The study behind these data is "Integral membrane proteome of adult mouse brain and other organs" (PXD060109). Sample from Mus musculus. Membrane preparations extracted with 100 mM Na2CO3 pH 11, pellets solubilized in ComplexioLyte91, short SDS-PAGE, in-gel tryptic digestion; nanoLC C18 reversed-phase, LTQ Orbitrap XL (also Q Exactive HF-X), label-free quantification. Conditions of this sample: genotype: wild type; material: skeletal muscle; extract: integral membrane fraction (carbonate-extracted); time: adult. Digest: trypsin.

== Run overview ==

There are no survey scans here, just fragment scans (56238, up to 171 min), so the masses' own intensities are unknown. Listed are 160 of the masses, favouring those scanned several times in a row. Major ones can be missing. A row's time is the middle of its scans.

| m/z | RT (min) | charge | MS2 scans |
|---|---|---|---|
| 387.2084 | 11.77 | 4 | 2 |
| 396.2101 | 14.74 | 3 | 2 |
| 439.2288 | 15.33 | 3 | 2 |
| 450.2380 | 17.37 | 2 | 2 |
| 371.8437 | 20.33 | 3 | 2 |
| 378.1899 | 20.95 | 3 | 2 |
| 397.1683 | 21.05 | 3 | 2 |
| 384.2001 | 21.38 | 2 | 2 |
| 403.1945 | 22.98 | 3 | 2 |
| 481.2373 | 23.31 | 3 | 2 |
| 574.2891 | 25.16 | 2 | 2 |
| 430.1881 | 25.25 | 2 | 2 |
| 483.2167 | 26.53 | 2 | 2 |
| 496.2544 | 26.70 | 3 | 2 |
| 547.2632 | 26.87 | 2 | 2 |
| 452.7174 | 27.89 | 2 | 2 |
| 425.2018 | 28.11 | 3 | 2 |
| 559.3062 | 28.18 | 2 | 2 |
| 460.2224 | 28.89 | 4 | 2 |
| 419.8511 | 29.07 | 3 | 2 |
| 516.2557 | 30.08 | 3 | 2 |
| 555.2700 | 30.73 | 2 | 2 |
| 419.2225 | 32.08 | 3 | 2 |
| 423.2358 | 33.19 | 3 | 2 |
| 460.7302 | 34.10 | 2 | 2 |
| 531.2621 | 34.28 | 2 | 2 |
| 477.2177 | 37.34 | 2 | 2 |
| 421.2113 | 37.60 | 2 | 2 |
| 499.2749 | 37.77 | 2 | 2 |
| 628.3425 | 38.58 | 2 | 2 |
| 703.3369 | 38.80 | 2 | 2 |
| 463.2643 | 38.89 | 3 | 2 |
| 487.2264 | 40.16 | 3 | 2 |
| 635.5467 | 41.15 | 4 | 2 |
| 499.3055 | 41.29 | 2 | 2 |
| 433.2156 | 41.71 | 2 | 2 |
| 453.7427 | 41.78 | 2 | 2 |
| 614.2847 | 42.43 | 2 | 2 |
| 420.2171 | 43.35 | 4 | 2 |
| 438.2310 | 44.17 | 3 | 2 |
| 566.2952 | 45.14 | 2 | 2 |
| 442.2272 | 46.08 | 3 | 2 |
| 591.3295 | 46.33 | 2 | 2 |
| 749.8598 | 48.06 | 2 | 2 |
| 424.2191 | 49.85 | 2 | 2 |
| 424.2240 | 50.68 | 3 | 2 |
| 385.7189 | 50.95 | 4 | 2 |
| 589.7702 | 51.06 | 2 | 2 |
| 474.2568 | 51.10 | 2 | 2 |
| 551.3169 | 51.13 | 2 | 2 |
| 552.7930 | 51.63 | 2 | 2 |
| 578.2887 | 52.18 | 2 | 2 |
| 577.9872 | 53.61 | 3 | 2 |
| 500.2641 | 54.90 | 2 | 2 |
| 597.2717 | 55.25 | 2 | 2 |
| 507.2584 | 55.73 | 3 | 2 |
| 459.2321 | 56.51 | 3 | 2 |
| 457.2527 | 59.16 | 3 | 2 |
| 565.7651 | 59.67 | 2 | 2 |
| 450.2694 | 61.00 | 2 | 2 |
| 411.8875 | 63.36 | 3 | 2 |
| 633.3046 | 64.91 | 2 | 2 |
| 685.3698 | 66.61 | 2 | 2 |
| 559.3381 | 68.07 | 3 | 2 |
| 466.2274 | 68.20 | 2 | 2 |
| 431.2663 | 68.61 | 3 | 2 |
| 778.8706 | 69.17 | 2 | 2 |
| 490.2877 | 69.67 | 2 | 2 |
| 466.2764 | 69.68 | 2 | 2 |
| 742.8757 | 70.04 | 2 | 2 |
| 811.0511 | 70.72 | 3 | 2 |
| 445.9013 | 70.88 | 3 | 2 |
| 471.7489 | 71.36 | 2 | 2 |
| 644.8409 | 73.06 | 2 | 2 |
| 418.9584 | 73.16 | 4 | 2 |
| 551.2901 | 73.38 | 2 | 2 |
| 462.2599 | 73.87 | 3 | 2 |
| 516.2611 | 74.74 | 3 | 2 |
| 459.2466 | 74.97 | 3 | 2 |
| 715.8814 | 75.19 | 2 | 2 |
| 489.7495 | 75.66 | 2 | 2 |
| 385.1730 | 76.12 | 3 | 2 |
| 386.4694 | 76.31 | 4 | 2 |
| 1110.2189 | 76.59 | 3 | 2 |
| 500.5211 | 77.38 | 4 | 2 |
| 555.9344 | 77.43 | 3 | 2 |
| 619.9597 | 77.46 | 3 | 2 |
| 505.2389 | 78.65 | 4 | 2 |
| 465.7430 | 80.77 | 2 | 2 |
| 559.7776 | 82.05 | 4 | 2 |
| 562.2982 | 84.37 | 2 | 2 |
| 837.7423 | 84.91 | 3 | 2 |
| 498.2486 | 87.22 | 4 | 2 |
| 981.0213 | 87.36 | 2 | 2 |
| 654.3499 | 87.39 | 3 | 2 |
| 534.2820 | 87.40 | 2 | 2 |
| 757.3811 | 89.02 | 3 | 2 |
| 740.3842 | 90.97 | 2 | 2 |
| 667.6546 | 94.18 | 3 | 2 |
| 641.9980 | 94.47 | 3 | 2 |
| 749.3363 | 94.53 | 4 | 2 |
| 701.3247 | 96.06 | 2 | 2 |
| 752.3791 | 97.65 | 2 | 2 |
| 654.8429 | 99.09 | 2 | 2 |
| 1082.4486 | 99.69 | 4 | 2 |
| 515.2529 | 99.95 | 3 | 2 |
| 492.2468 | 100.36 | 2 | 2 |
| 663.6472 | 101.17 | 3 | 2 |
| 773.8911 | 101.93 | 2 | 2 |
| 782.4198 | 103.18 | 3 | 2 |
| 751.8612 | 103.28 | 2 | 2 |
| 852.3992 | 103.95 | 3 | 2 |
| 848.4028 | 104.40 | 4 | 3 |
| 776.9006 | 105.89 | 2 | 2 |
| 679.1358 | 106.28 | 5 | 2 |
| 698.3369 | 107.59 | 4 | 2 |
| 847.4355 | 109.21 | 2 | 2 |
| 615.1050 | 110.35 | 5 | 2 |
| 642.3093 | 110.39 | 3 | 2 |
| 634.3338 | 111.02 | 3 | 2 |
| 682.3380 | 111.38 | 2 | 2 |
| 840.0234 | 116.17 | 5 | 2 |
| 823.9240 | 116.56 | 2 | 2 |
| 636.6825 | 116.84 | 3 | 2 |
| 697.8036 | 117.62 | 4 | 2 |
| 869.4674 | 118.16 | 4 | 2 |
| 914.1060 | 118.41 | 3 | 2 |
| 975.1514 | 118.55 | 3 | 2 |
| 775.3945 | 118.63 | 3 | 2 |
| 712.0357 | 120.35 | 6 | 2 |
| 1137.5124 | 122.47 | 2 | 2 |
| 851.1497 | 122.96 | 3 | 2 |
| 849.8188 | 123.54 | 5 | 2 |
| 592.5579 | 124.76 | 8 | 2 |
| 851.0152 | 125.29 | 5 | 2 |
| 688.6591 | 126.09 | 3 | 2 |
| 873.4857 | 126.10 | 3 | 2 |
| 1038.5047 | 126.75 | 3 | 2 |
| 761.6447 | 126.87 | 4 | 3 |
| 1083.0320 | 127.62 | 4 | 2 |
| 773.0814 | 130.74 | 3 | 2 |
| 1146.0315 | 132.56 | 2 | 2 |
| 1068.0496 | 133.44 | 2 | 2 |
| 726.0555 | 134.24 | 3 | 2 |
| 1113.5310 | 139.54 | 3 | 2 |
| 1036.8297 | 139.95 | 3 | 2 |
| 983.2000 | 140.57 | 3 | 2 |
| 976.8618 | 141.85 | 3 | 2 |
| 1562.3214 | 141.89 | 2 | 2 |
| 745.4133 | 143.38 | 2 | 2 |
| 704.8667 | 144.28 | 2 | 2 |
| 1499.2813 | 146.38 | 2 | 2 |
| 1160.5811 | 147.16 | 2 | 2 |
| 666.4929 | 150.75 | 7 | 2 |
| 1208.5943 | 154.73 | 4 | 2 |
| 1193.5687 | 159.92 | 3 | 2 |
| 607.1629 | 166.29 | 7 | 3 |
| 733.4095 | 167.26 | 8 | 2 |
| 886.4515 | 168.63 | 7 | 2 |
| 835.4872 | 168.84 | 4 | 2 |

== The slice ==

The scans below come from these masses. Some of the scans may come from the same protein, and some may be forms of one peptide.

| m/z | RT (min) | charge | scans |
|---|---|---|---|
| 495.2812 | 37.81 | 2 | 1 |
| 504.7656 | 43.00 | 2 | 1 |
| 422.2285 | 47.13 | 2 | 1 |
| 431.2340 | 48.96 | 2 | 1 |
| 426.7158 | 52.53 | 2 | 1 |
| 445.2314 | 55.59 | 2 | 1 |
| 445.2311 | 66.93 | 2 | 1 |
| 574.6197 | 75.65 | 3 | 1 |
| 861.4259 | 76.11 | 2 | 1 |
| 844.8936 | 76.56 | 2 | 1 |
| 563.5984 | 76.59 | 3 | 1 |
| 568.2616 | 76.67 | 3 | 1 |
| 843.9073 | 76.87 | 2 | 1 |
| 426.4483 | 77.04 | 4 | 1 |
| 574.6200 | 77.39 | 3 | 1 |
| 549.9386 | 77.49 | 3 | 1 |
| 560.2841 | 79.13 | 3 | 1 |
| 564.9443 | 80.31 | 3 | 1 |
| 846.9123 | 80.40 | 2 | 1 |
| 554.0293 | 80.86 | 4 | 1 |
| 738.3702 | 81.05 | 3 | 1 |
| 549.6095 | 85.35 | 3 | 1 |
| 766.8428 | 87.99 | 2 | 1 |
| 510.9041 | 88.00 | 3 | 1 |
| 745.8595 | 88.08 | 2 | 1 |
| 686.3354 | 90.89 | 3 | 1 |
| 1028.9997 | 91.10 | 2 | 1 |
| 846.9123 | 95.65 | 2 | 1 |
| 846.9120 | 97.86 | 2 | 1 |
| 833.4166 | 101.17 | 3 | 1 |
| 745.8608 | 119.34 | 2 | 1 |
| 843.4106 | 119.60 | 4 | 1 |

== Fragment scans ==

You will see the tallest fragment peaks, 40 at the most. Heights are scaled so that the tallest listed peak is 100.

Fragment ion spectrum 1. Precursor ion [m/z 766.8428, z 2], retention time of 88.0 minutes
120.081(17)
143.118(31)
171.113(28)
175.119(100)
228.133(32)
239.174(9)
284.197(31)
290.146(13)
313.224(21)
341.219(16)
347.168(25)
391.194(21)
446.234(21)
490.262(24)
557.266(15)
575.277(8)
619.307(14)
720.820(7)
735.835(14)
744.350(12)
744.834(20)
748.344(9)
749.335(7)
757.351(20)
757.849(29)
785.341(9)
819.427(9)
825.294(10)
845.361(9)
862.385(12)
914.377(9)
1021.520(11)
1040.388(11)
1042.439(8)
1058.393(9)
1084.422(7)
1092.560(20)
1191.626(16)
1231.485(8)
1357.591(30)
Fragment annotation: 175.12 -> y1, 143.12 -> a2, 284.20 -> b3, 171.11 -> b2, 490.26 -> y4, 391.19 -> y3, 757.35 -> a7, 120.08 -> Imm-F, 619.31 -> y5, 290.15 -> y2, 862.39 -> y7, 845.36 -> y7-NH3, 785.34 -> b7, 914.38 -> b8, 748.34 -> y6, 1231.49 -> y10-H2O
ID: IGIFSENEEVTDR plus an aluminium ion in place of three protons (+23.958 Da), site not determined
Assignment confidence: probable, 90%

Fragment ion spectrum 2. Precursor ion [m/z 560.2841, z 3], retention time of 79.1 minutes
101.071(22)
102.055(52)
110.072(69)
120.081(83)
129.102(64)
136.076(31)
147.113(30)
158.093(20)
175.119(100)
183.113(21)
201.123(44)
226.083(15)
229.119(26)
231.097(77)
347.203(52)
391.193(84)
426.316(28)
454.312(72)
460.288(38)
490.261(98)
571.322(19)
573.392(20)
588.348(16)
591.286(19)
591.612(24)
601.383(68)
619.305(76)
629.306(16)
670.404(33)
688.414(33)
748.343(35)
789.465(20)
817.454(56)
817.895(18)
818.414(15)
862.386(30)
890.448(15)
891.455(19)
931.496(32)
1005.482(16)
Against scan 1, the neutral mass is about 146.16 Da heavier. The peaks in common include scan 1's y1, y3, y4, y5, y6 and y7. Shifted by that mass: scan 1's b7 to 931.50 (b8 here).
Fragment annotation: 175.12 -> y1, 490.26 -> y4, 391.19 -> y3, 120.08 -> Imm-F, 619.31 -> y5, 454.31 -> b4, 601.38 -> b5, 817.45 -> b7, 102.06 -> Imm-E, 201.12 -> VT internal, 748.34 -> y6, 670.40 -> b6-H2O, 688.41 -> b6, 931.50 -> b8, 862.39 -> y7, 426.32 -> a4, 229.12 -> EV internal, 183.11 -> VT-H2O internal, 158.09 -> y1-NH3, 789.47 -> a7
ID: R[+14.0157]IGIFSENEEVTDR
Assignment confidence: probable, 85%

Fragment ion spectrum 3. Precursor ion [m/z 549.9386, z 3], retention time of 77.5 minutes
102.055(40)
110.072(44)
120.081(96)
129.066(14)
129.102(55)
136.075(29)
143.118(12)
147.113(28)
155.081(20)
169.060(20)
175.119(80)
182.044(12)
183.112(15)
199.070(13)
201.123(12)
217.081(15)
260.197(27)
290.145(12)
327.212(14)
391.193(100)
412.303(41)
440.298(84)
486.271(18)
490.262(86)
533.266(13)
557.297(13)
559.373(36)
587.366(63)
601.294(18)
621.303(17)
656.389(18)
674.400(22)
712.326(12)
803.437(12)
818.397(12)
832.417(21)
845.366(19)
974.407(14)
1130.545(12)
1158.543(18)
Compared with scan 2, the neutral mass is about 31.04 Da lighter. The peaks in common include that scan's y1, y3 and y4.
Fragment annotation: 391.19 -> y3, 120.08 -> Imm-F, 490.26 -> y4, 440.30 -> b4, 175.12 -> y1, 587.37 -> b5, 412.30 -> a4, 102.06 -> Imm-E, 559.37 -> a5, 674.40 -> b6, 845.37 -> y7, 656.39 -> b6-H2O, 1158.54 -> b10, 601.29 -> y5-H2O, 183.11 -> VT-H2O internal, 217.08 -> SE internal, 974.41 -> y8, 327.21 -> b3, 199.07 -> SE-H2O internal, 803.44 -> b7, 290.15 -> y2, 201.12 -> VT internal, 1130.55 -> a10
ID: RIGIFSEN[-17.0265]EEVTDR
Assignment confidence: likely, 70%

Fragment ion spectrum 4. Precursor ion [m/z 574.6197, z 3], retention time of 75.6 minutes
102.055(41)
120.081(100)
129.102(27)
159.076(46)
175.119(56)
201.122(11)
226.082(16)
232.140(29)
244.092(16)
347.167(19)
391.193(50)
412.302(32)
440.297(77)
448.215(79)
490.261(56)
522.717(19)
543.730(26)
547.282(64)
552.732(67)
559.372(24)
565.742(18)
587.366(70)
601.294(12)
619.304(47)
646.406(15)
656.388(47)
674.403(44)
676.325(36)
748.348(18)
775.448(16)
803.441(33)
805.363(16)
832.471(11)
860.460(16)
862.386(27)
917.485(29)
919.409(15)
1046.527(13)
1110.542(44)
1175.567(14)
Fragment annotation: 120.08 -> Imm-F, 448.22 -> y3, 440.30 -> b4, 587.37 -> b5, 547.28 -> y4, 175.12 -> y1, 656.39 -> b6-H2O, 674.40 -> b6, 102.06 -> Imm-E, 676.33 -> y5, 803.44 -> b7, 412.30 -> a4, 917.49 -> b8, 559.37 -> a5, 347.17 -> y2, 244.09 -> EN internal, 775.45 -> a7, 805.36 -> y6, 226.08 -> EN-H2O internal, 919.41 -> y7, 646.41 -> a6, 1175.57 -> b10, 1046.53 -> b9, 201.12 -> VT internal
ID: RIGIFSENEEVTD[+57.0215]R
Assignment confidence: likely, 70%

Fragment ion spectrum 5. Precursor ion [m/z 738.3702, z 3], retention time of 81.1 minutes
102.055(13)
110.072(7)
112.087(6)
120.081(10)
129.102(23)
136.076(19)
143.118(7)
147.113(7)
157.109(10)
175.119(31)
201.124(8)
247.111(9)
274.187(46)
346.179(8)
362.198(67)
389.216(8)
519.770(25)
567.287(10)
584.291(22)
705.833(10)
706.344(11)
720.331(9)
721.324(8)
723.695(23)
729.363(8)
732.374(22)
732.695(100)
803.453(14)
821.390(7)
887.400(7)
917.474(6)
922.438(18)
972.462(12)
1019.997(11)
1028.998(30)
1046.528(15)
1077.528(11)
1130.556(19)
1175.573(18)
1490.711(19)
Fragment annotation: 732.70 -> precursor-NH3³⁺, 362.20 -> y6²⁺, 175.12 -> y1, 1029.00 -> y18²⁺, 519.77 -> y9²⁺, 584.29 -> y10²⁺, 732.37 -> precursor-H2O³⁺, 1490.71 -> b13, 136.08 -> Imm-Y, 922.44 -> y8-NH3, 1175.57 -> b10, 1046.53 -> b9, 102.06 -> Imm-E, 972.46 -> y17²⁺, 1020.00 -> b18²⁺, 157.11 -> y1-H2O, 120.08 -> Imm-F, 705.83 -> y12²⁺, 567.29 -> y5, 201.12 -> VT internal, 887.40 -> y15²⁺, 821.39 -> y7-NH3, 917.47 -> b8, 112.09 -> Imm-R-NH3
ID: RIGIFSENEEVTDRAYTGR
Assignment confidence: confident, 99%

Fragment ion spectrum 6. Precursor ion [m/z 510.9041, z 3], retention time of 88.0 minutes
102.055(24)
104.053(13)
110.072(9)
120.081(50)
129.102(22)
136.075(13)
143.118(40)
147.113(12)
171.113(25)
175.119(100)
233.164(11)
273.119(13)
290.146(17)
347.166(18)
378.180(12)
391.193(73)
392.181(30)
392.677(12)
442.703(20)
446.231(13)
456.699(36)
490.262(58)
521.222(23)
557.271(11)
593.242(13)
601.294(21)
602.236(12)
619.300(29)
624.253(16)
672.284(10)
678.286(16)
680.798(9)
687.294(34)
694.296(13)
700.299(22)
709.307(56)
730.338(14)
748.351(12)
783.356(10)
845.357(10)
Compared with scan 1, this peptide measures about 1.98 Da lighter. The peaks in common include scan 1's b2, y1, y2, y3, y4, y5 and y6. Moved by the same mass: that scan's b7 to 783.36.
Fragment annotation: 175.12 -> y1, 391.19 -> y3, 490.26 -> y4, 709.31 -> y12²⁺, 120.08 -> Imm-F, 143.12 -> a2, 619.30 -> y5, 171.11 -> b2, 102.06 -> Imm-E, 700.30 -> y12-H2O²⁺, 601.29 -> y5-H2O, 290.15 -> y2, 624.25 -> y10²⁺, 730.34 -> y6-H2O, 273.12 -> y2-NH3, 748.35 -> y6, 672.28 -> y11-NH3²⁺, 783.36 -> b7, 845.36 -> y7-NH3, 680.80 -> y11²⁺
ID: IGIFSENEEVTDR plus a sodium ion in place of a proton (+21.982 Da), site not determined
Assignment confidence: probable, 90%

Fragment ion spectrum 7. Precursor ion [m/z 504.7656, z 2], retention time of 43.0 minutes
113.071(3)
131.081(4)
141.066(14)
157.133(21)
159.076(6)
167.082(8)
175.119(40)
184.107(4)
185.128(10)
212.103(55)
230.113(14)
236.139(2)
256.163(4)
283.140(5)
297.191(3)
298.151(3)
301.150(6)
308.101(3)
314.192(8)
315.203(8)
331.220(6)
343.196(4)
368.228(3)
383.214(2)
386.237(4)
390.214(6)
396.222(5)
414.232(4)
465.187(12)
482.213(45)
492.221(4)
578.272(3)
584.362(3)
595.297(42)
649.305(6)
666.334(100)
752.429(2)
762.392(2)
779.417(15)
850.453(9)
Fragment annotation: 666.33 -> y5, 212.10 -> b3-H2O, 482.21 -> y3, 595.30 -> y4, 175.12 -> y1, 157.13 -> AI-CO internal, 779.42 -> y6, 141.07 -> b2-H2O, 230.11 -> b3, 465.19 -> y3-NH3, 185.13 -> AI internal, 850.45 -> y7, 315.20 -> a4, 314.19 -> y2-NH3, 649.31 -> y5-NH3, 159.08 -> b2, 390.21 -> y6²⁺, 331.22 -> y2, 396.22 -> b5-H2O, 343.20 -> b4, 131.08 -> a2, 386.24 -> a5, 414.23 -> b5, 256.16 -> AIA internal, 492.22 -> AIC[+47.9847]R internal, 578.27 -> y4-NH3, 298.15 -> y4²⁺, 308.10 -> C[+47.9847]R internal, 762.39 -> y6-NH3
ID: GTAIAIC[+47.9847]RR
Assignment confidence: probable, 90%

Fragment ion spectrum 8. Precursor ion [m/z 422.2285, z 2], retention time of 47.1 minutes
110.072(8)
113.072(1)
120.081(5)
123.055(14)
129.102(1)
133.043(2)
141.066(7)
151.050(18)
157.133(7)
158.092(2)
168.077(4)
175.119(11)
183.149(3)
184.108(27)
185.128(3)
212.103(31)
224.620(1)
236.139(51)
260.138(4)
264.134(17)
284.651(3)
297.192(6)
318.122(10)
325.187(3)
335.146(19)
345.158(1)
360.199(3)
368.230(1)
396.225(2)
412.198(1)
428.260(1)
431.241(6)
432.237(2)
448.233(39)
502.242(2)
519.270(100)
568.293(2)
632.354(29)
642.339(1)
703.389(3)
Fragment annotation: 519.27 -> y4, 448.23 -> y3, 212.10 -> b3, 632.35 -> y5, 184.11 -> a3, 335.15 -> y2, 123.06 -> b2-H2O, 175.12 -> y1, 318.12 -> y2-NH3, 157.13 -> AI-CO internal, 141.07 -> b2, 297.19 -> a4, 260.14 -> y4²⁺, 185.13 -> AI internal, 325.19 -> b4, 703.39 -> y6, 502.24 -> y4-NH3, 133.04 -> Imm-C(cam), 396.23 -> b5, 158.09 -> y1-NH3, 345.16 -> AIC[+57.0215] internal, 113.07 -> a2, 368.23 -> a5
ID: GT[-18.0106]AIAIC[+57.0215]R
Assignment confidence: probable, 90%

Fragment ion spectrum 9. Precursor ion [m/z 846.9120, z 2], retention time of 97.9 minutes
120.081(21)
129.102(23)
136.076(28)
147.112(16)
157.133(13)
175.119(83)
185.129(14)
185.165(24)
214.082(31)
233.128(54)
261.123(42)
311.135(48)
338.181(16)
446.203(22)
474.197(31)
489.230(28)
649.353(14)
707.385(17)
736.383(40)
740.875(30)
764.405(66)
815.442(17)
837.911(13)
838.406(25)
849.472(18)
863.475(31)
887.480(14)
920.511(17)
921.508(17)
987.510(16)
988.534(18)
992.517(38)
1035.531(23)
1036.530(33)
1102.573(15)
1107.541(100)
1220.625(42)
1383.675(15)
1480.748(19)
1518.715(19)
Fragment annotation: no ion series assigned
ID: none found

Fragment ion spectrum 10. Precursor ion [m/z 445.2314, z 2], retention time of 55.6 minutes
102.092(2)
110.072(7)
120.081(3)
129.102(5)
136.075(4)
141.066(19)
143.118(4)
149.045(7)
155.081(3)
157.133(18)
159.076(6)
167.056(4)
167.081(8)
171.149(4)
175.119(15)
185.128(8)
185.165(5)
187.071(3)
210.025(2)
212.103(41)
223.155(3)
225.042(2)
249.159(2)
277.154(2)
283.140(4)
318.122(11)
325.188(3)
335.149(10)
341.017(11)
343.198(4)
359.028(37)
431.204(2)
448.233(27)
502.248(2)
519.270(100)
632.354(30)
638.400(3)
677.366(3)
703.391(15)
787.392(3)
Compared with scan 8, the neutral mass is about 46.01 Da heavier. Shared peaks include scan 8's y1, y2, y3, y4, y5 and y6. Moved by the same mass: scan 8's b2 to 187.07.
Fragment annotation: 519.27 -> y4, 632.35 -> y5, 448.23 -> y3, 157.13 -> AI-CO internal, 703.39 -> y6, 175.12 -> y1, 318.12 -> y2-NH3, 335.15 -> y2, 185.13 -> AI internal, 159.08 -> a2, 187.07 -> b2, 502.25 -> y4-NH3, 431.20 -> y3-NH3
ID: [+27.9949]-GTAIAIC[+57.0215]R
Assignment confidence: probable, 85%
Next best: GT[+27.9949]AIAIC[+57.0215]R - unlikely, 5%

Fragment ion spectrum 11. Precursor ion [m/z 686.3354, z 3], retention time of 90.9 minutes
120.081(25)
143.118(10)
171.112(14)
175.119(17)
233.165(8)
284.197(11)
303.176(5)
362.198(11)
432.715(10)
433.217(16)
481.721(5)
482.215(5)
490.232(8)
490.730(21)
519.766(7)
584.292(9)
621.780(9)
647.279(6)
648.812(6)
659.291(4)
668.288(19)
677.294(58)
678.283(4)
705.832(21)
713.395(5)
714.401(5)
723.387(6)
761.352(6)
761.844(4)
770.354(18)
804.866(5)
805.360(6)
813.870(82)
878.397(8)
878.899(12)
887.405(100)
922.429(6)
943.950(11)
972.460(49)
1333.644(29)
Against scan 5, this peptide measures about 156.10 Da lighter. Recurring here: that scan's y1, y6²⁺, y9²⁺, y10²⁺, y12²⁺, y15²⁺ and y17²⁺.
Fragment annotation: 887.41 -> y15²⁺, 813.87 -> y14²⁺, 972.46 -> y17²⁺, 120.08 -> Imm-F, 705.83 -> y12²⁺, 770.35 -> y13²⁺, 175.12 -> y1, 171.11 -> b2, 878.90 -> y15-NH3²⁺, 284.20 -> b3, 943.95 -> y16²⁺, 362.20 -> y6²⁺, 143.12 -> a2, 584.29 -> y10²⁺, 878.40 -> y15-H2O²⁺, 519.77 -> y9²⁺, 922.43 -> y8-NH3, 723.39 -> y6, 648.81 -> y11²⁺, 761.35 -> y13-H2O²⁺, 805.36 -> y14-NH3²⁺, 804.87 -> y14-H2O²⁺, 761.84 -> y13-NH3²⁺
ID: IGIFSENEEVTDRAYTGR
Assignment confidence: confident, 99%

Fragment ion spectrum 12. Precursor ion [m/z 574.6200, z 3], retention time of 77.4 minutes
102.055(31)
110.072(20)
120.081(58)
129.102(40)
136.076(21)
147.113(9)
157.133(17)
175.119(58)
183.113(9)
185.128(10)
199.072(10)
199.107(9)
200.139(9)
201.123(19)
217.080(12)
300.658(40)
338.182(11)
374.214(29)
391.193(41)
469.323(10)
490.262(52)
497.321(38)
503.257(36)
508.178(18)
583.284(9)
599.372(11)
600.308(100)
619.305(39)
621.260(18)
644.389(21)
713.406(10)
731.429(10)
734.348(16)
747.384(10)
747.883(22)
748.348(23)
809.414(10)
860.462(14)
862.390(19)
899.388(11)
Against scan 2, the neutral mass is about 43.01 Da heavier. Shared peaks include scan 2's y1, y3, y4, y5, y6 and y7. Shifted by that mass: scan 2's b4 to 497.32, b5 to 644.39, b7 to 860.46.
Fragment annotation: 120.08 -> Imm-F, 175.12 -> y1, 490.26 -> y4, 391.19 -> y3, 619.31 -> y5, 497.32 -> b4, 102.06 -> Imm-E, 748.35 -> y6, 644.39 -> b5, 862.39 -> y7, 201.12 -> VT internal, 860.46 -> b7, 217.08 -> SE internal, 199.07 -> SE-H2O internal, 469.32 -> a4, 713.41 -> b6-H2O, 183.11 -> VT-H2O internal
ID: [+57.0215]-RIGIFSENEEVTDR
Assignment confidence: possible, 60%

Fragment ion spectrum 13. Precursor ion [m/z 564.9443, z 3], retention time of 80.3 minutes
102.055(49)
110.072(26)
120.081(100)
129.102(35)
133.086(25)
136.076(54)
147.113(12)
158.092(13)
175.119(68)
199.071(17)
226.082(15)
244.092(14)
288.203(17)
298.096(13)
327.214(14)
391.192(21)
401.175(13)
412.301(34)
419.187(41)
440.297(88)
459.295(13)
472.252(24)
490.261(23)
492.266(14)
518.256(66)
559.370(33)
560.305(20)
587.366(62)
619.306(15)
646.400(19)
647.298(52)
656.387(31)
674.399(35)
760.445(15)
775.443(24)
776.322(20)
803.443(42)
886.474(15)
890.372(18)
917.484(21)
Fragment annotation: 120.08 -> Imm-F, 440.30 -> b4, 175.12 -> y1, 518.26 -> y4, 587.37 -> b5, 647.30 -> y5, 102.06 -> Imm-E, 803.44 -> b7, 419.19 -> y3, 674.40 -> b6, 412.30 -> a4, 559.37 -> a5, 656.39 -> b6-H2O, 775.44 -> a7, 917.48 -> b8, 646.40 -> a6, 226.08 -> EN-H2O internal, 244.09 -> EN internal, 327.21 -> b3, 401.18 -> y3-H2O, 158.09 -> y1-NH3
ID: RIGIFSENEEVT[+27.9949]DR
Assignment confidence: probable, 85%

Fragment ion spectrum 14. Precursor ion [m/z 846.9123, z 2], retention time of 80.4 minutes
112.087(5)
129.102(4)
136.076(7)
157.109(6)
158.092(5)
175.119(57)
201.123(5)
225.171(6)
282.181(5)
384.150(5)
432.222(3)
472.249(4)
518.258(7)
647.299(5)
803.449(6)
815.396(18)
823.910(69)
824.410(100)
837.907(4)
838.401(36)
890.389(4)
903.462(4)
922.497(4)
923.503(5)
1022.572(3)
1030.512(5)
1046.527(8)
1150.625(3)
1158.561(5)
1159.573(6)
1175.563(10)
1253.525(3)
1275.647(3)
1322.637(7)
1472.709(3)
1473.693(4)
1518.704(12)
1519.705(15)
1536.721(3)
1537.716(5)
Fragment annotation: 175.12 -> y1, 838.40 -> precursor-NH3²⁺, 1519.71 -> y13-NH3, 1518.70 -> b13, 1175.56 -> b10, 1046.53 -> b9, 518.26 -> y4, 157.11 -> y1-H2O, 803.45 -> b7, 1537.72 -> y13 M+1, 647.30 -> y5, 158.09 -> y1-NH3, 112.09 -> Imm-R-NH3, 890.39 -> y7, 837.91 -> precursor-H2O²⁺, 1536.72 -> y13, 1253.53 -> y10
ID: RIGIFSENEEVT[+27.9949]DR
Assignment confidence: possible, 40%

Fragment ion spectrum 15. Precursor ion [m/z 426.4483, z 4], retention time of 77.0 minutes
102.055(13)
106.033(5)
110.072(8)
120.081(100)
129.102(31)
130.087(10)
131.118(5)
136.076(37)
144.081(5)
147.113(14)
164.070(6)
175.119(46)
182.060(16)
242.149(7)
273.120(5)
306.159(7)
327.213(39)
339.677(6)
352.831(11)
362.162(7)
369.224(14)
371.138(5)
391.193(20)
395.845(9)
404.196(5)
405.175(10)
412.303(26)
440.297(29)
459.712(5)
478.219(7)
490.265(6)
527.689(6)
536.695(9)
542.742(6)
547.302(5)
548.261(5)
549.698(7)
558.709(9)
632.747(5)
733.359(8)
Compared with scan 13, this peptide measures about 9.95 Da heavier. Recurring here: scan 13's b3, b4 and y1.
Fragment annotation: 120.08 -> Imm-F, 175.12 -> y1, 327.21 -> b3, 440.30 -> b4, 412.30 -> a4, 391.19 -> y3, 102.06 -> Imm-E, 558.71 -> y9²⁺, 478.22 -> b8²⁺, 549.70 -> y9-H2O²⁺, 490.27 -> y4, 542.74 -> b9²⁺, 273.12 -> y2-NH3
ID: RIGIFSENEEVTDR and a calcium ion in place of two protons (+37.947 Da), position not fixed by the fragments
Assignment confidence: probable, 90%

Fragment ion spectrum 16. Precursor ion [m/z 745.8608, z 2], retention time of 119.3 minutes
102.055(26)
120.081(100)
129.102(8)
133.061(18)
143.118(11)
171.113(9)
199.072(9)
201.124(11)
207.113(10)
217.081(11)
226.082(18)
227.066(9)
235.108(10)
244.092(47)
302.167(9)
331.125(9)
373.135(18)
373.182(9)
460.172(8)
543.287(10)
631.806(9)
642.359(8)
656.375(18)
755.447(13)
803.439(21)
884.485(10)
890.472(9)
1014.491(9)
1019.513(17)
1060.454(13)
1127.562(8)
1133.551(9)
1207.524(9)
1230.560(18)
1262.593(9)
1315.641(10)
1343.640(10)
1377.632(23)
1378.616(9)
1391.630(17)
Fragment annotation: 120.08 -> Imm-F, 102.06 -> Imm-E, 1377.63 -> y12, 373.14 -> ENE internal, 1060.45 -> y9, 143.12 -> a2, 373.18 -> y3, 171.11 -> b2, 331.13 -> SEN internal, 1207.52 -> y10, 460.17 -> SENE internal
ID: IGIFSENEEVTD[-18.0106]R
Assignment confidence: unlikely, 25%
Next best: IGIFSENEEVT[-18.0106]DR - unlikely, 10%

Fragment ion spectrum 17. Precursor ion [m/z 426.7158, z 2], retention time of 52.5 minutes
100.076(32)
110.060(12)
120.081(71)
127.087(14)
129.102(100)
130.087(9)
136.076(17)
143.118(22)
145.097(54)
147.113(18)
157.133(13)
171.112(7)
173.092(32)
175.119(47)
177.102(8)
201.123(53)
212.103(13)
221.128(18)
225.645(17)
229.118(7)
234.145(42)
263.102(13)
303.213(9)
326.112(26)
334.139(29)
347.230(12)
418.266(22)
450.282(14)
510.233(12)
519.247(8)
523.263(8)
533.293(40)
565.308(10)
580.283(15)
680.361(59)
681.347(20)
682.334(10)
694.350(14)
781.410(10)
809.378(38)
Fragment annotation: 175.12 -> y1, 326.11 -> y2, 694.35 -> y6, 212.10 -> b3-H2O, 510.23 -> y4
ID: GTAIAIC[+47.9847]R
Assignment confidence: possible, 40%

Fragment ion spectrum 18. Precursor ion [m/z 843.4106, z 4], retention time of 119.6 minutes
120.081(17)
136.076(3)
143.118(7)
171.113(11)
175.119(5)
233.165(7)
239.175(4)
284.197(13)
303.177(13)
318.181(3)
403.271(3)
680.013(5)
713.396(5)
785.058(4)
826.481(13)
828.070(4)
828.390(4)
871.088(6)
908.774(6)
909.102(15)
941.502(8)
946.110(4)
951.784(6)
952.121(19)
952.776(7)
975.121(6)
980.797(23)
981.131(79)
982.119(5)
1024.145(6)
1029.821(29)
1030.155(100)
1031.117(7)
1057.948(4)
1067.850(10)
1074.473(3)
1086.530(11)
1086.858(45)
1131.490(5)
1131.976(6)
Compared with scan 11, this peptide measures about 1313.63 Da heavier. The peaks in common include scan 11's b2, b3 and y1.
Fragment annotation: 1030.16 -> y26³⁺ M+1, 981.13 -> y25³⁺ M+1, 1029.82 -> y26³⁺, 980.80 -> y25³⁺, 952.12 -> y24³⁺ M+1, 120.08 -> Imm-F, 909.10 -> y23³⁺ M+1, 284.20 -> b3, 826.48 -> y7, 303.18 -> y2, 171.11 -> b2, 1086.53 -> y28³⁺, 941.50 -> y8, 143.12 -> a2, 951.78 -> y24³⁺, 908.77 -> y23³⁺, 175.12 -> y1, 713.40 -> y6, 136.08 -> Imm-Y, 318.18 -> GIF internal
ID: IGIFSENEEVTDRAYTGREFDDLPLAEQR
Assignment confidence: probable, 90%

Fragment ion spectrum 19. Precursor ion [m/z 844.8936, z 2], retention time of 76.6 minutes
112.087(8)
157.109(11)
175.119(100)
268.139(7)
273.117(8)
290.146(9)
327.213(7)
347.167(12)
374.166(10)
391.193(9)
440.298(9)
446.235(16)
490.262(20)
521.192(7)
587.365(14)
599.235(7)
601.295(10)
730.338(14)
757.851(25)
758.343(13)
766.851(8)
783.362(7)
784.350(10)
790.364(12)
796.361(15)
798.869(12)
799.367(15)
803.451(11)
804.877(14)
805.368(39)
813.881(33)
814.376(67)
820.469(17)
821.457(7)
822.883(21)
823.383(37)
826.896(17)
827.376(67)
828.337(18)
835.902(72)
Relative to scan 1, the neutral mass is about 156.10 Da heavier. The peaks in common include scan 1's y1, y2, y3 and y4. Moved by the same mass: scan 1's b2 to 327.21 (b3 here), b3 to 440.30 (b4 here).
Fragment annotation: 175.12 -> y1, 490.26 -> y4, 587.37 -> b5, 157.11 -> y1-H2O, 601.30 -> y5-H2O, 374.17 -> y3-NH3, 290.15 -> y2, 391.19 -> y3, 440.30 -> b4, 112.09 -> Imm-R-NH3, 766.85 -> y13²⁺, 273.12 -> y2-NH3, 327.21 -> b3
ID: RIGIFSENEEVTDR with an aluminium ion in place of three protons (+23.958 Da); the site is not settled
Assignment confidence: probable, 90%

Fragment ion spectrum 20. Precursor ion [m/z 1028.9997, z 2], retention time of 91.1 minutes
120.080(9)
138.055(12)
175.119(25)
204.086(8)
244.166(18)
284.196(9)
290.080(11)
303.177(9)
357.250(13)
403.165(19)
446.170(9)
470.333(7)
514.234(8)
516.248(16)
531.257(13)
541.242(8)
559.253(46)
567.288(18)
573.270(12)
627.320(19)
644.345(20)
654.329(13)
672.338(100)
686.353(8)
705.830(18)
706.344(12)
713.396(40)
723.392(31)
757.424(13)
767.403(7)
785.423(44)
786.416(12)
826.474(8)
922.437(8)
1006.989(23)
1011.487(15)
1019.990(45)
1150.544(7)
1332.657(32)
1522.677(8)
Same neutral mass as scan 11, in a different charge state and at about the same time. Recurring here: scan 11's b3, y1, y6 and y12²⁺.
Fragment annotation: 1019.99 -> precursor-H2O²⁺, 723.39 -> y6, 175.12 -> y1, 567.29 -> y5, 705.83 -> y12²⁺, 120.08 -> Imm-F, 284.20 -> b3, 1522.68 -> y13-NH3, 922.44 -> y8-NH3, 1150.54 -> y10-NH3
ID: IGIFSENEEVTDRAYTGR
Assignment confidence: probable, 90%

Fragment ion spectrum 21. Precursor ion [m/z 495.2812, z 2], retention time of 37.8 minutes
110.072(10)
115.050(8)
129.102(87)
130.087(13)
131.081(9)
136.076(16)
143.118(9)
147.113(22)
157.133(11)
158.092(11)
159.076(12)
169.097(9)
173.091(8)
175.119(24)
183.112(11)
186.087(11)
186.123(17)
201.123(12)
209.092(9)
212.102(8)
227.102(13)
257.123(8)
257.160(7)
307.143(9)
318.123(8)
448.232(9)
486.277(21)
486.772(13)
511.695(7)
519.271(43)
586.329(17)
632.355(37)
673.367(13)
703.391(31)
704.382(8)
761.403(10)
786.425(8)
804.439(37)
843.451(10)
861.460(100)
Compared with scan 10, the neutral mass is about 100.10 Da heavier. Shared peaks include scan 10's y1, y3, y4, y5 and y6.
Fragment annotation: 861.46 -> y8, 519.27 -> y4, 632.36 -> y5, 804.44 -> y7, 703.39 -> y6, 175.12 -> y1, 486.28 -> precursor-H2O²⁺, 186.12 -> b2, 486.77 -> precursor-NH3²⁺, 159.08 -> GT internal, 158.09 -> y1-NH3, 843.45 -> y8-H2O, 448.23 -> y3, 131.08 -> GT-CO internal, 169.10 -> b2-NH3, 173.09 -> TA internal, 318.12 -> y2-NH3, 786.43 -> y7-H2O
ID: KGTAIAIC[+57.0215]R
Assignment confidence: confident, 99%

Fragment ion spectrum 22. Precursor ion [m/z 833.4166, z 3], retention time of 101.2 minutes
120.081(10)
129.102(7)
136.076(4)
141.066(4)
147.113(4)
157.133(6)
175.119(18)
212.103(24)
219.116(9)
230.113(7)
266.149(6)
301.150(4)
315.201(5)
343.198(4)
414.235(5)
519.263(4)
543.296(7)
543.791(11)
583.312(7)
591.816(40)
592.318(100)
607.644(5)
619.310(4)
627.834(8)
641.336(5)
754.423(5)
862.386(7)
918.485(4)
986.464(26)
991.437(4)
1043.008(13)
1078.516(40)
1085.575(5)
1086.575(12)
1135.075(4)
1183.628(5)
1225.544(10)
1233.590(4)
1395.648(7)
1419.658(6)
Fragment annotation: 1078.52 -> y18²⁺, 986.46 -> y16²⁺, 212.10 -> b3-H2O, 175.12 -> y1, 1043.01 -> y17²⁺, 1086.58 -> b10-NH3, 543.79 -> b10-NH3²⁺, 1225.54 -> y10, 120.08 -> Imm-F, 543.30 -> b10-H2O²⁺, 230.11 -> b3, 862.39 -> y7, 1395.65 -> y12, 414.24 -> b5, 315.20 -> a4, 1085.58 -> b10-H2O, 619.31 -> y5, 991.44 -> y8, 1135.08 -> y19²⁺, 141.07 -> b2-H2O, 343.20 -> b4, 301.15 -> y5-H2O²⁺
ID: GTAIAIC[+47.9847]RRIGIFSENEEVTDR
Assignment confidence: unlikely, 35%

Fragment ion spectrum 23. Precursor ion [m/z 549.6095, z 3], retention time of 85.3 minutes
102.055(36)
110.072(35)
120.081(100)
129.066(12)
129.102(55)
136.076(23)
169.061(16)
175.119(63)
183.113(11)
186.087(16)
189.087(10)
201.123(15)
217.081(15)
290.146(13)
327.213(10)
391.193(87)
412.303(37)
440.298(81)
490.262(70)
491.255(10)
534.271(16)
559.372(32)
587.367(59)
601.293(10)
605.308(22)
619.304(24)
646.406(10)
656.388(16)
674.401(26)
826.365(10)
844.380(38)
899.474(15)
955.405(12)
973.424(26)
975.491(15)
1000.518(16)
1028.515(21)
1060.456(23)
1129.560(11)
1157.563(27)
Against scan 2, this peptide measures about 32.02 Da lighter. The peaks in common include scan 2's y1, y3, y4 and y5.
Fragment annotation: 120.08 -> Imm-F, 391.19 -> y3, 440.30 -> b4, 490.26 -> y4, 175.12 -> y1, 587.37 -> b5, 844.38 -> y7, 412.30 -> a4, 102.06 -> Imm-E, 559.37 -> a5, 1157.56 -> b10, 674.40 -> b6, 973.42 -> y8, 619.30 -> y5, 1060.46 -> y9, 1028.52 -> b9, 656.39 -> b6-H2O, 1000.52 -> a9, 899.47 -> b8-H2O, 201.12 -> VT internal, 217.08 -> SE internal, 290.15 -> y2, 955.41 -> y8-H2O, 1129.56 -> a10, 183.11 -> VT-H2O internal, 189.09 -> SE-CO internal, 826.37 -> y7-H2O, 646.41 -> a6, 327.21 -> b3, 601.29 -> y5-H2O
ID: RIGIFSENE[-18.0106]EVTDR
Assignment confidence: possible, 60%
Next best: RIGIFSE[-18.0106]NEEVTDR - unlikely, 10%

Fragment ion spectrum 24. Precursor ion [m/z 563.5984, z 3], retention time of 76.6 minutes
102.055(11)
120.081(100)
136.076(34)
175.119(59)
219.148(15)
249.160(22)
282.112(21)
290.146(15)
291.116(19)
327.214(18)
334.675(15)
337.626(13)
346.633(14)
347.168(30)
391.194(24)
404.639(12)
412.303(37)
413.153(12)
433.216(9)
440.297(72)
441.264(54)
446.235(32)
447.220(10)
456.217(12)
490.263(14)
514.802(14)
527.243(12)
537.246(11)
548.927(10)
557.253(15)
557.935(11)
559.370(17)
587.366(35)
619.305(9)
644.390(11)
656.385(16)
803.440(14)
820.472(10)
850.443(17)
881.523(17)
The same neutral mass as scan 19, in a different charge state and at about the same time. A modification may sit on another residue here, which would move the fragments between the two sites. Shared peaks include that scan's b3, b4, b5, y1, y2, y3 and y4.
Fragment annotation: 120.08 -> Imm-F, 440.30 -> b4, 175.12 -> y1, 412.30 -> a4, 587.37 -> b5, 391.19 -> y3, 327.21 -> b3, 559.37 -> a5, 656.39 -> b6-H2O, 290.15 -> y2, 490.26 -> y4, 102.06 -> Imm-E, 619.31 -> y5
ID: RIGIFSENEEVTDR with an aluminium ion in place of three protons (+23.958 Da) (unlocalised)
Assignment confidence: probable, 90%

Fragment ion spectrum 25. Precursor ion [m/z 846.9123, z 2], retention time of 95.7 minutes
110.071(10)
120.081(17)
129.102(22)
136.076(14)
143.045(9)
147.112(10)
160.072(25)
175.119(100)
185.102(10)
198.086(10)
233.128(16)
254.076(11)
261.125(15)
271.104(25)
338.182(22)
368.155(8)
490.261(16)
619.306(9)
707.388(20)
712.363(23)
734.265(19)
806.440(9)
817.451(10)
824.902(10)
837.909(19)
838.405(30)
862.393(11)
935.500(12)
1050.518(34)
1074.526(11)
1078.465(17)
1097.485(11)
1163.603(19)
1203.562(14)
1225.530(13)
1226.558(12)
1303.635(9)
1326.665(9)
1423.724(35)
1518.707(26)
Compared with scan 24, this peptide measures about 4.04 Da heavier. Recurring here: scan 24's y1, y4 and y5.
Fragment annotation: 175.12 -> y1, 838.41 -> precursor-NH3²⁺, 1518.71 -> b13, 338.18 -> b3-NH3, 837.91 -> precursor-H2O²⁺, 120.08 -> Imm-F, 1078.47 -> y9, 490.26 -> y4, 1203.56 -> b10, 1225.53 -> y10, 862.39 -> y7, 1074.53 -> b9, 185.10 -> b1, 619.31 -> y5
ID: [+27.9949]-RIGIFSENEEVTDR
Assignment confidence: probable, 85%

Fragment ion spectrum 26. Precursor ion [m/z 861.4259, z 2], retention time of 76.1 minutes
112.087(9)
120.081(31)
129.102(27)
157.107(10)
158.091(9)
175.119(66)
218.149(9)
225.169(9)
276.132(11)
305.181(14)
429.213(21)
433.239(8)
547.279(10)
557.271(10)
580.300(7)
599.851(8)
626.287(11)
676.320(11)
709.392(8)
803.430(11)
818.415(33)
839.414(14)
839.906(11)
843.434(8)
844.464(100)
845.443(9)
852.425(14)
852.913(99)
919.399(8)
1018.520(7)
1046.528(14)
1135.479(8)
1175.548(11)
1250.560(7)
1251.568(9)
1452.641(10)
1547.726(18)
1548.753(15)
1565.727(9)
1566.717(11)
Against scan 13, this peptide measures about 29.03 Da heavier. Recurring here: that scan's b7 and y1. Moved by the same mass: that scan's y4 to 547.28, y5 to 676.32.
Fragment annotation: 852.91 -> precursor-NH3²⁺, 175.12 -> y1, 120.08 -> Imm-F, 1547.73 -> b13, 852.43 -> precursor-H2O²⁺, 1046.53 -> b9, 676.32 -> y5, 1175.55 -> b10, 803.43 -> b7, 1566.72 -> y13 M+1, 157.11 -> y1-H2O, 1452.64 -> y12, 547.28 -> y4, 158.09 -> y1-NH3, 1565.73 -> y13, 112.09 -> Imm-R-NH3, 919.40 -> y7, 1135.48 -> y9, 1018.52 -> a9
ID: RIGIFSENEEVTD[+57.0215]R
Assignment confidence: likely, 70%

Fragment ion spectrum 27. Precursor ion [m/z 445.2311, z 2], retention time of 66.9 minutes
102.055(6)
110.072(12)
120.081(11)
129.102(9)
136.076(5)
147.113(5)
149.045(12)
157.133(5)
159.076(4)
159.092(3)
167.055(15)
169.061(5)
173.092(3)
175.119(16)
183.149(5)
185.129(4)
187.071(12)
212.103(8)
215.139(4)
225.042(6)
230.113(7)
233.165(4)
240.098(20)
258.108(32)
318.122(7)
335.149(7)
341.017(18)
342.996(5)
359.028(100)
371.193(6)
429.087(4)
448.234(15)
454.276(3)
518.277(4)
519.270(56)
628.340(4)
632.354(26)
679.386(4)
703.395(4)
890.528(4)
The same precursor as scan 10, but 11 min later. The peaks in common include that scan's b2, y1, y2, y3, y4, y5 and y6.
Fragment annotation: 519.27 -> y4, 258.11 -> b3, 632.35 -> y5, 240.10 -> b3-H2O, 175.12 -> y1, 448.23 -> y3, 187.07 -> b2, 230.11 -> a3, 318.12 -> y2-NH3, 335.15 -> y2, 371.19 -> b4, 157.13 -> AI-CO internal, 169.06 -> b2-H2O, 703.40 -> y6, 159.08 -> a2, 185.13 -> AI internal, 173.09 -> TA internal
ID: [+27.9949]-GTAIAIC[+57.0215]R
Assignment confidence: likely, 75%
Next best: GT[+27.9949]AIAIC[+57.0215]R - unlikely, 10%

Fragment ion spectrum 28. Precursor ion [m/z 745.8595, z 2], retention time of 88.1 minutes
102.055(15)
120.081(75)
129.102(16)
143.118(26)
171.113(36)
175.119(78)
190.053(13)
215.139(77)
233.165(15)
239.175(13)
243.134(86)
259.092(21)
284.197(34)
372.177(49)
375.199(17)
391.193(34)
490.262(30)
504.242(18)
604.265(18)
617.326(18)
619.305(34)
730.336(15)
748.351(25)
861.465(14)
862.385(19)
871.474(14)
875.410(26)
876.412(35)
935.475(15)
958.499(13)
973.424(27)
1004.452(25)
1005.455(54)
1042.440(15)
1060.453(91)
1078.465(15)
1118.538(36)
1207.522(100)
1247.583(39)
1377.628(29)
Against scan 6, this peptide measures about 39.99 Da lighter. Shared peaks include that scan's b2, y1, y3, y4, y5 and y6. Shifted by that mass, divided by the ion's charge: scan 6's y10²⁺ to 604.27.
Fragment annotation: 1207.52 -> y10, 1060.45 -> y9, 175.12 -> y1, 120.08 -> Imm-F, 171.11 -> b2, 391.19 -> y3, 284.20 -> b3, 619.31 -> y5, 490.26 -> y4, 1377.63 -> y12, 973.42 -> y8, 143.12 -> a2, 748.35 -> y6, 259.09 -> EE internal, 862.39 -> y7, 604.27 -> y10²⁺, 730.34 -> y6-H2O, 1042.44 -> y9-H2O, 102.06 -> Imm-E
ID: IGIFSE[-18.0106]NEEVTDR
Assignment confidence: likely, 80%
Next best: IGIFS[-18.0106]ENEEVTDR - unlikely, 5%

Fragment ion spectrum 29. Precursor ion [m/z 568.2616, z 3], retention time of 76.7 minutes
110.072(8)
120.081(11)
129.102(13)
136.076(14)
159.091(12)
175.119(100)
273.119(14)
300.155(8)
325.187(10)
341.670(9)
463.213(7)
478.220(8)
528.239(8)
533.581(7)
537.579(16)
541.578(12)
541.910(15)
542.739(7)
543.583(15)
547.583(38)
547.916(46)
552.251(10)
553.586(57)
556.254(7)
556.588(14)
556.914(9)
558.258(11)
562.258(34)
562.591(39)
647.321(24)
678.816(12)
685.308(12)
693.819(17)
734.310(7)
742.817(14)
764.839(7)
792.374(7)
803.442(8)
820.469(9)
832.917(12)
Fragment annotation: no ion series assigned
ID: unknown

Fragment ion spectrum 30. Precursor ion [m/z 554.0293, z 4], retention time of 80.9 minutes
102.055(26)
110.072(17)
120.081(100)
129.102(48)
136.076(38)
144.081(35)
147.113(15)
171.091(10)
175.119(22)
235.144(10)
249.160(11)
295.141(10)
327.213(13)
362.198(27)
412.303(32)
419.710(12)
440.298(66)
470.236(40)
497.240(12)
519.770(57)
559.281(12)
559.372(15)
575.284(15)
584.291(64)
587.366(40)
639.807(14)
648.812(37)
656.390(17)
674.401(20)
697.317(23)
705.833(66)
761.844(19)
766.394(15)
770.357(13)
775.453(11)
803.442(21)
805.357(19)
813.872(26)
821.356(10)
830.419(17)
Same neutral mass as scan 5, at another charge and at about the same time. Recurring here: scan 5's y1, y6²⁺, y9²⁺, y10²⁺ and y12²⁺.
Fragment annotation: 120.08 -> Imm-F, 440.30 -> b4, 705.83 -> y12²⁺, 584.29 -> y10²⁺, 519.77 -> y9²⁺, 587.37 -> b5, 470.24 -> y8²⁺, 136.08 -> Imm-Y, 648.81 -> y11²⁺, 412.30 -> a4, 362.20 -> y6²⁺, 102.06 -> Imm-E, 813.87 -> y14²⁺, 697.32 -> y12-NH3²⁺, 175.12 -> y1, 803.44 -> b7, 674.40 -> b6, 805.36 -> y14-NH3²⁺, 761.84 -> y13-NH3²⁺, 656.39 -> b6-H2O, 559.37 -> a5, 575.28 -> y10-H2O²⁺, 639.81 -> y11-H2O²⁺, 770.36 -> y13²⁺, 327.21 -> b3, 419.71 -> y7²⁺
ID: RIGIFSENEEVTDRAYTGR
Assignment confidence: confident, 99%

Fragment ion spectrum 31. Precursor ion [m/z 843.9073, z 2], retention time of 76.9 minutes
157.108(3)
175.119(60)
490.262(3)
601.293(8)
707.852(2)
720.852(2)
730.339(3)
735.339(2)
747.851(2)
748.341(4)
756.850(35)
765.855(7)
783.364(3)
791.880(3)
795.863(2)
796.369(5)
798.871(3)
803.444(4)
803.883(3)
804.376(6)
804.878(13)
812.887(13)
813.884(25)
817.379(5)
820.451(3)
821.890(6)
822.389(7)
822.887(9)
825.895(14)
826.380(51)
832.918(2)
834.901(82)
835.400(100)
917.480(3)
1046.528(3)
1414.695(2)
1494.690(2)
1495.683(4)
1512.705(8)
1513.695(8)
Fragment annotation: 835.40 -> precursor-NH3²⁺, 834.90 -> precursor-H2O²⁺, 175.12 -> y1, 756.85 -> b13²⁺, 1513.70 -> b13 M+1, 1512.71 -> b13, 601.29 -> y5-H2O, 765.86 -> y13²⁺, 803.44 -> b7, 748.34 -> b13-NH3²⁺, 490.26 -> y4, 157.11 -> y1-H2O, 917.48 -> b8, 1494.69 -> b13-H2O, 747.85 -> b13-H2O²⁺
ID: RIGIFSENEEVTDR with a sodium ion in place of a proton (+21.982 Da); the site is not settled
Assignment confidence: possible, 40%

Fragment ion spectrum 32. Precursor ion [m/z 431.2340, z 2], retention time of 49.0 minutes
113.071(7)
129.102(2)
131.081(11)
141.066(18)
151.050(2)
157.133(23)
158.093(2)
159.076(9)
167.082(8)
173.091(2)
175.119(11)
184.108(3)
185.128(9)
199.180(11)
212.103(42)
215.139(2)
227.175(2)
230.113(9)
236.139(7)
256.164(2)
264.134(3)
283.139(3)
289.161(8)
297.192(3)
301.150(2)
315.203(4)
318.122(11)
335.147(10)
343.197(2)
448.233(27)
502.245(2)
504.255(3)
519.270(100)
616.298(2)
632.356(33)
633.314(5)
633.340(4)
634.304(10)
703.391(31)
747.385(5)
Compared with scan 8, the neutral mass is about 18.01 Da heavier. The peaks in common include that scan's y1, y2, y3, y4, y5 and y6. Shifted by that mass: scan 8's b2 to 159.08, b3 to 230.11, b4 to 343.20.
Fragment annotation: 519.27 -> y4, 212.10 -> b3-H2O, 632.36 -> y5, 703.39 -> y6, 448.23 -> y3, 157.13 -> AI-CO internal, 141.07 -> b2-H2O, 131.08 -> a2, 318.12 -> y2-NH3, 175.12 -> y1, 335.15 -> y2, 159.08 -> b2, 230.11 -> b3, 185.13 -> AI internal, 315.20 -> a4, 502.25 -> y4-NH3, 343.20 -> b4, 158.09 -> y1-NH3, 256.16 -> AIA internal, 173.09 -> TA internal
ID: GTAIAIC[+57.0215]R
Assignment confidence: confident, 99%

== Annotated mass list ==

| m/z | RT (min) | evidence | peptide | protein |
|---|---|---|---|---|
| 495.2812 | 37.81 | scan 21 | KGTAIAIC[+57.0215]R | Atp2a1 |
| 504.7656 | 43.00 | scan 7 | GTAIAIC[+47.9847]RR | Atp2a1 |
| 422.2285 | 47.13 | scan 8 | GT[-18.0106]AIAIC[+57.0215]R | Atp2a1 |
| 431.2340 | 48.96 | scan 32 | GTAIAIC[+57.0215]R | Atp2a1 |
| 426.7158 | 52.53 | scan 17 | GTAIAIC[+47.9847]R (only a guess) | Atp2a1, if the peptide is right |
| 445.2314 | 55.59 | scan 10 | [+27.9949]-GTAIAIC[+57.0215]R (site uncertain) | Atp2a1 |
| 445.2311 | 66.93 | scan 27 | [+27.9949]-GTAIAIC[+57.0215]R (site uncertain) | Atp2a1 |
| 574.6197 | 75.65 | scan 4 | RIGIFSENEEVTD[+57.0215]R (uncertain) | Atp2a1, if the peptide is right |
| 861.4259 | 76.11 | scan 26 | RIGIFSENEEVTD[+57.0215]R (uncertain) | Atp2a1, if the peptide is right |
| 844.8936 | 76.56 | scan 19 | RIGIFSENEEVTDR with an aluminium ion in place of three protons (+23.958 Da) (unlocalised) | Atp2a1 |
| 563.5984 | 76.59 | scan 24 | RIGIFSENEEVTDR and an aluminium ion in place of three protons (+23.958 Da), position not fixed by the fragments | Atp2a1 |
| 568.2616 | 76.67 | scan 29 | not assigned | - |
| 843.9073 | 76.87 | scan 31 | RIGIFSENEEVTDR with a sodium ion in place of a proton (+21.982 Da); the site is not settled (only a guess) | Atp2a1, if the peptide is right |
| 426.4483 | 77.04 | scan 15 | RIGIFSENEEVTDR and a calcium ion in place of two protons (+37.947 Da), position not fixed by the fragments | Atp2a1 |
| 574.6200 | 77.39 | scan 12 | [+57.0215]-RIGIFSENEEVTDR (uncertain) | Atp2a1, if the peptide is right |
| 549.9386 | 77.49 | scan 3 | RIGIFSEN[-17.0265]EEVTDR (uncertain) | Atp2a1, if the peptide is right |
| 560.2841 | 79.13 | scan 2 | R[+14.0157]IGIFSENEEVTDR | Atp2a1 |
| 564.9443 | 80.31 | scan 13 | RIGIFSENEEVT[+27.9949]DR | Atp2a1 |
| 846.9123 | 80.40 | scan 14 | RIGIFSENEEVT[+27.9949]DR (only a guess) | Atp2a1, if the peptide is right |
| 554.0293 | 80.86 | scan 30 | RIGIFSENEEVTDRAYTGR | Atp2a1 |
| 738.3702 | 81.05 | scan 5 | RIGIFSENEEVTDRAYTGR | Atp2a1 |
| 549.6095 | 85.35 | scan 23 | RIGIFSENE[-18.0106]EVTDR (uncertain) | Atp2a1, if the peptide is right |
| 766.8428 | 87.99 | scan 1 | IGIFSENEEVTDR + an aluminium ion in place of three protons (+23.958 Da) (site open) | Atp2a1 |
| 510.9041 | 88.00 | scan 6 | IGIFSENEEVTDR with a sodium ion in place of a proton (+21.982 Da) (unlocalised) | Atp2a1 |
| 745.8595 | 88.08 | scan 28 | IGIFSE[-18.0106]NEEVTDR (site uncertain) | Atp2a1 |
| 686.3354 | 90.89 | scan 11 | IGIFSENEEVTDRAYTGR | Atp2a1 |
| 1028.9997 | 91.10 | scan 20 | IGIFSENEEVTDRAYTGR | Atp2a1 |
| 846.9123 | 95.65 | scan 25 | [+27.9949]-RIGIFSENEEVTDR | Atp2a1 |
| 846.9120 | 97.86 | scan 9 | not assigned | - |
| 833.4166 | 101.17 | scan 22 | GTAIAIC[+47.9847]RRIGIFSENEEVTDR (only a guess) | Atp2a1, if the peptide is right |
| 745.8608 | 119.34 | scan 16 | IGIFSENEEVTD[-18.0106]R (only a guess) | Atp2a1, if the peptide is right |
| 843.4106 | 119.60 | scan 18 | IGIFSENEEVTDRAYTGREFDDLPLAEQR | Atp2a1 |

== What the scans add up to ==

- Scans 1, 2, 5, 6, 7, 8, 10, 11, 13, 15, 18, 19, 20, 21, 24, 25, 27, 28, 30 and 32: 8 peptides of Sarcoplasmic/endoplasmic reticulum calcium ATPase 1 (Atp2a1, Q8R429). These scans cover residues 629-667 of its 994 residues. Scans 3, 4, 12, 14, 16, 17, 22, 23, 26 and 31 may belong here too.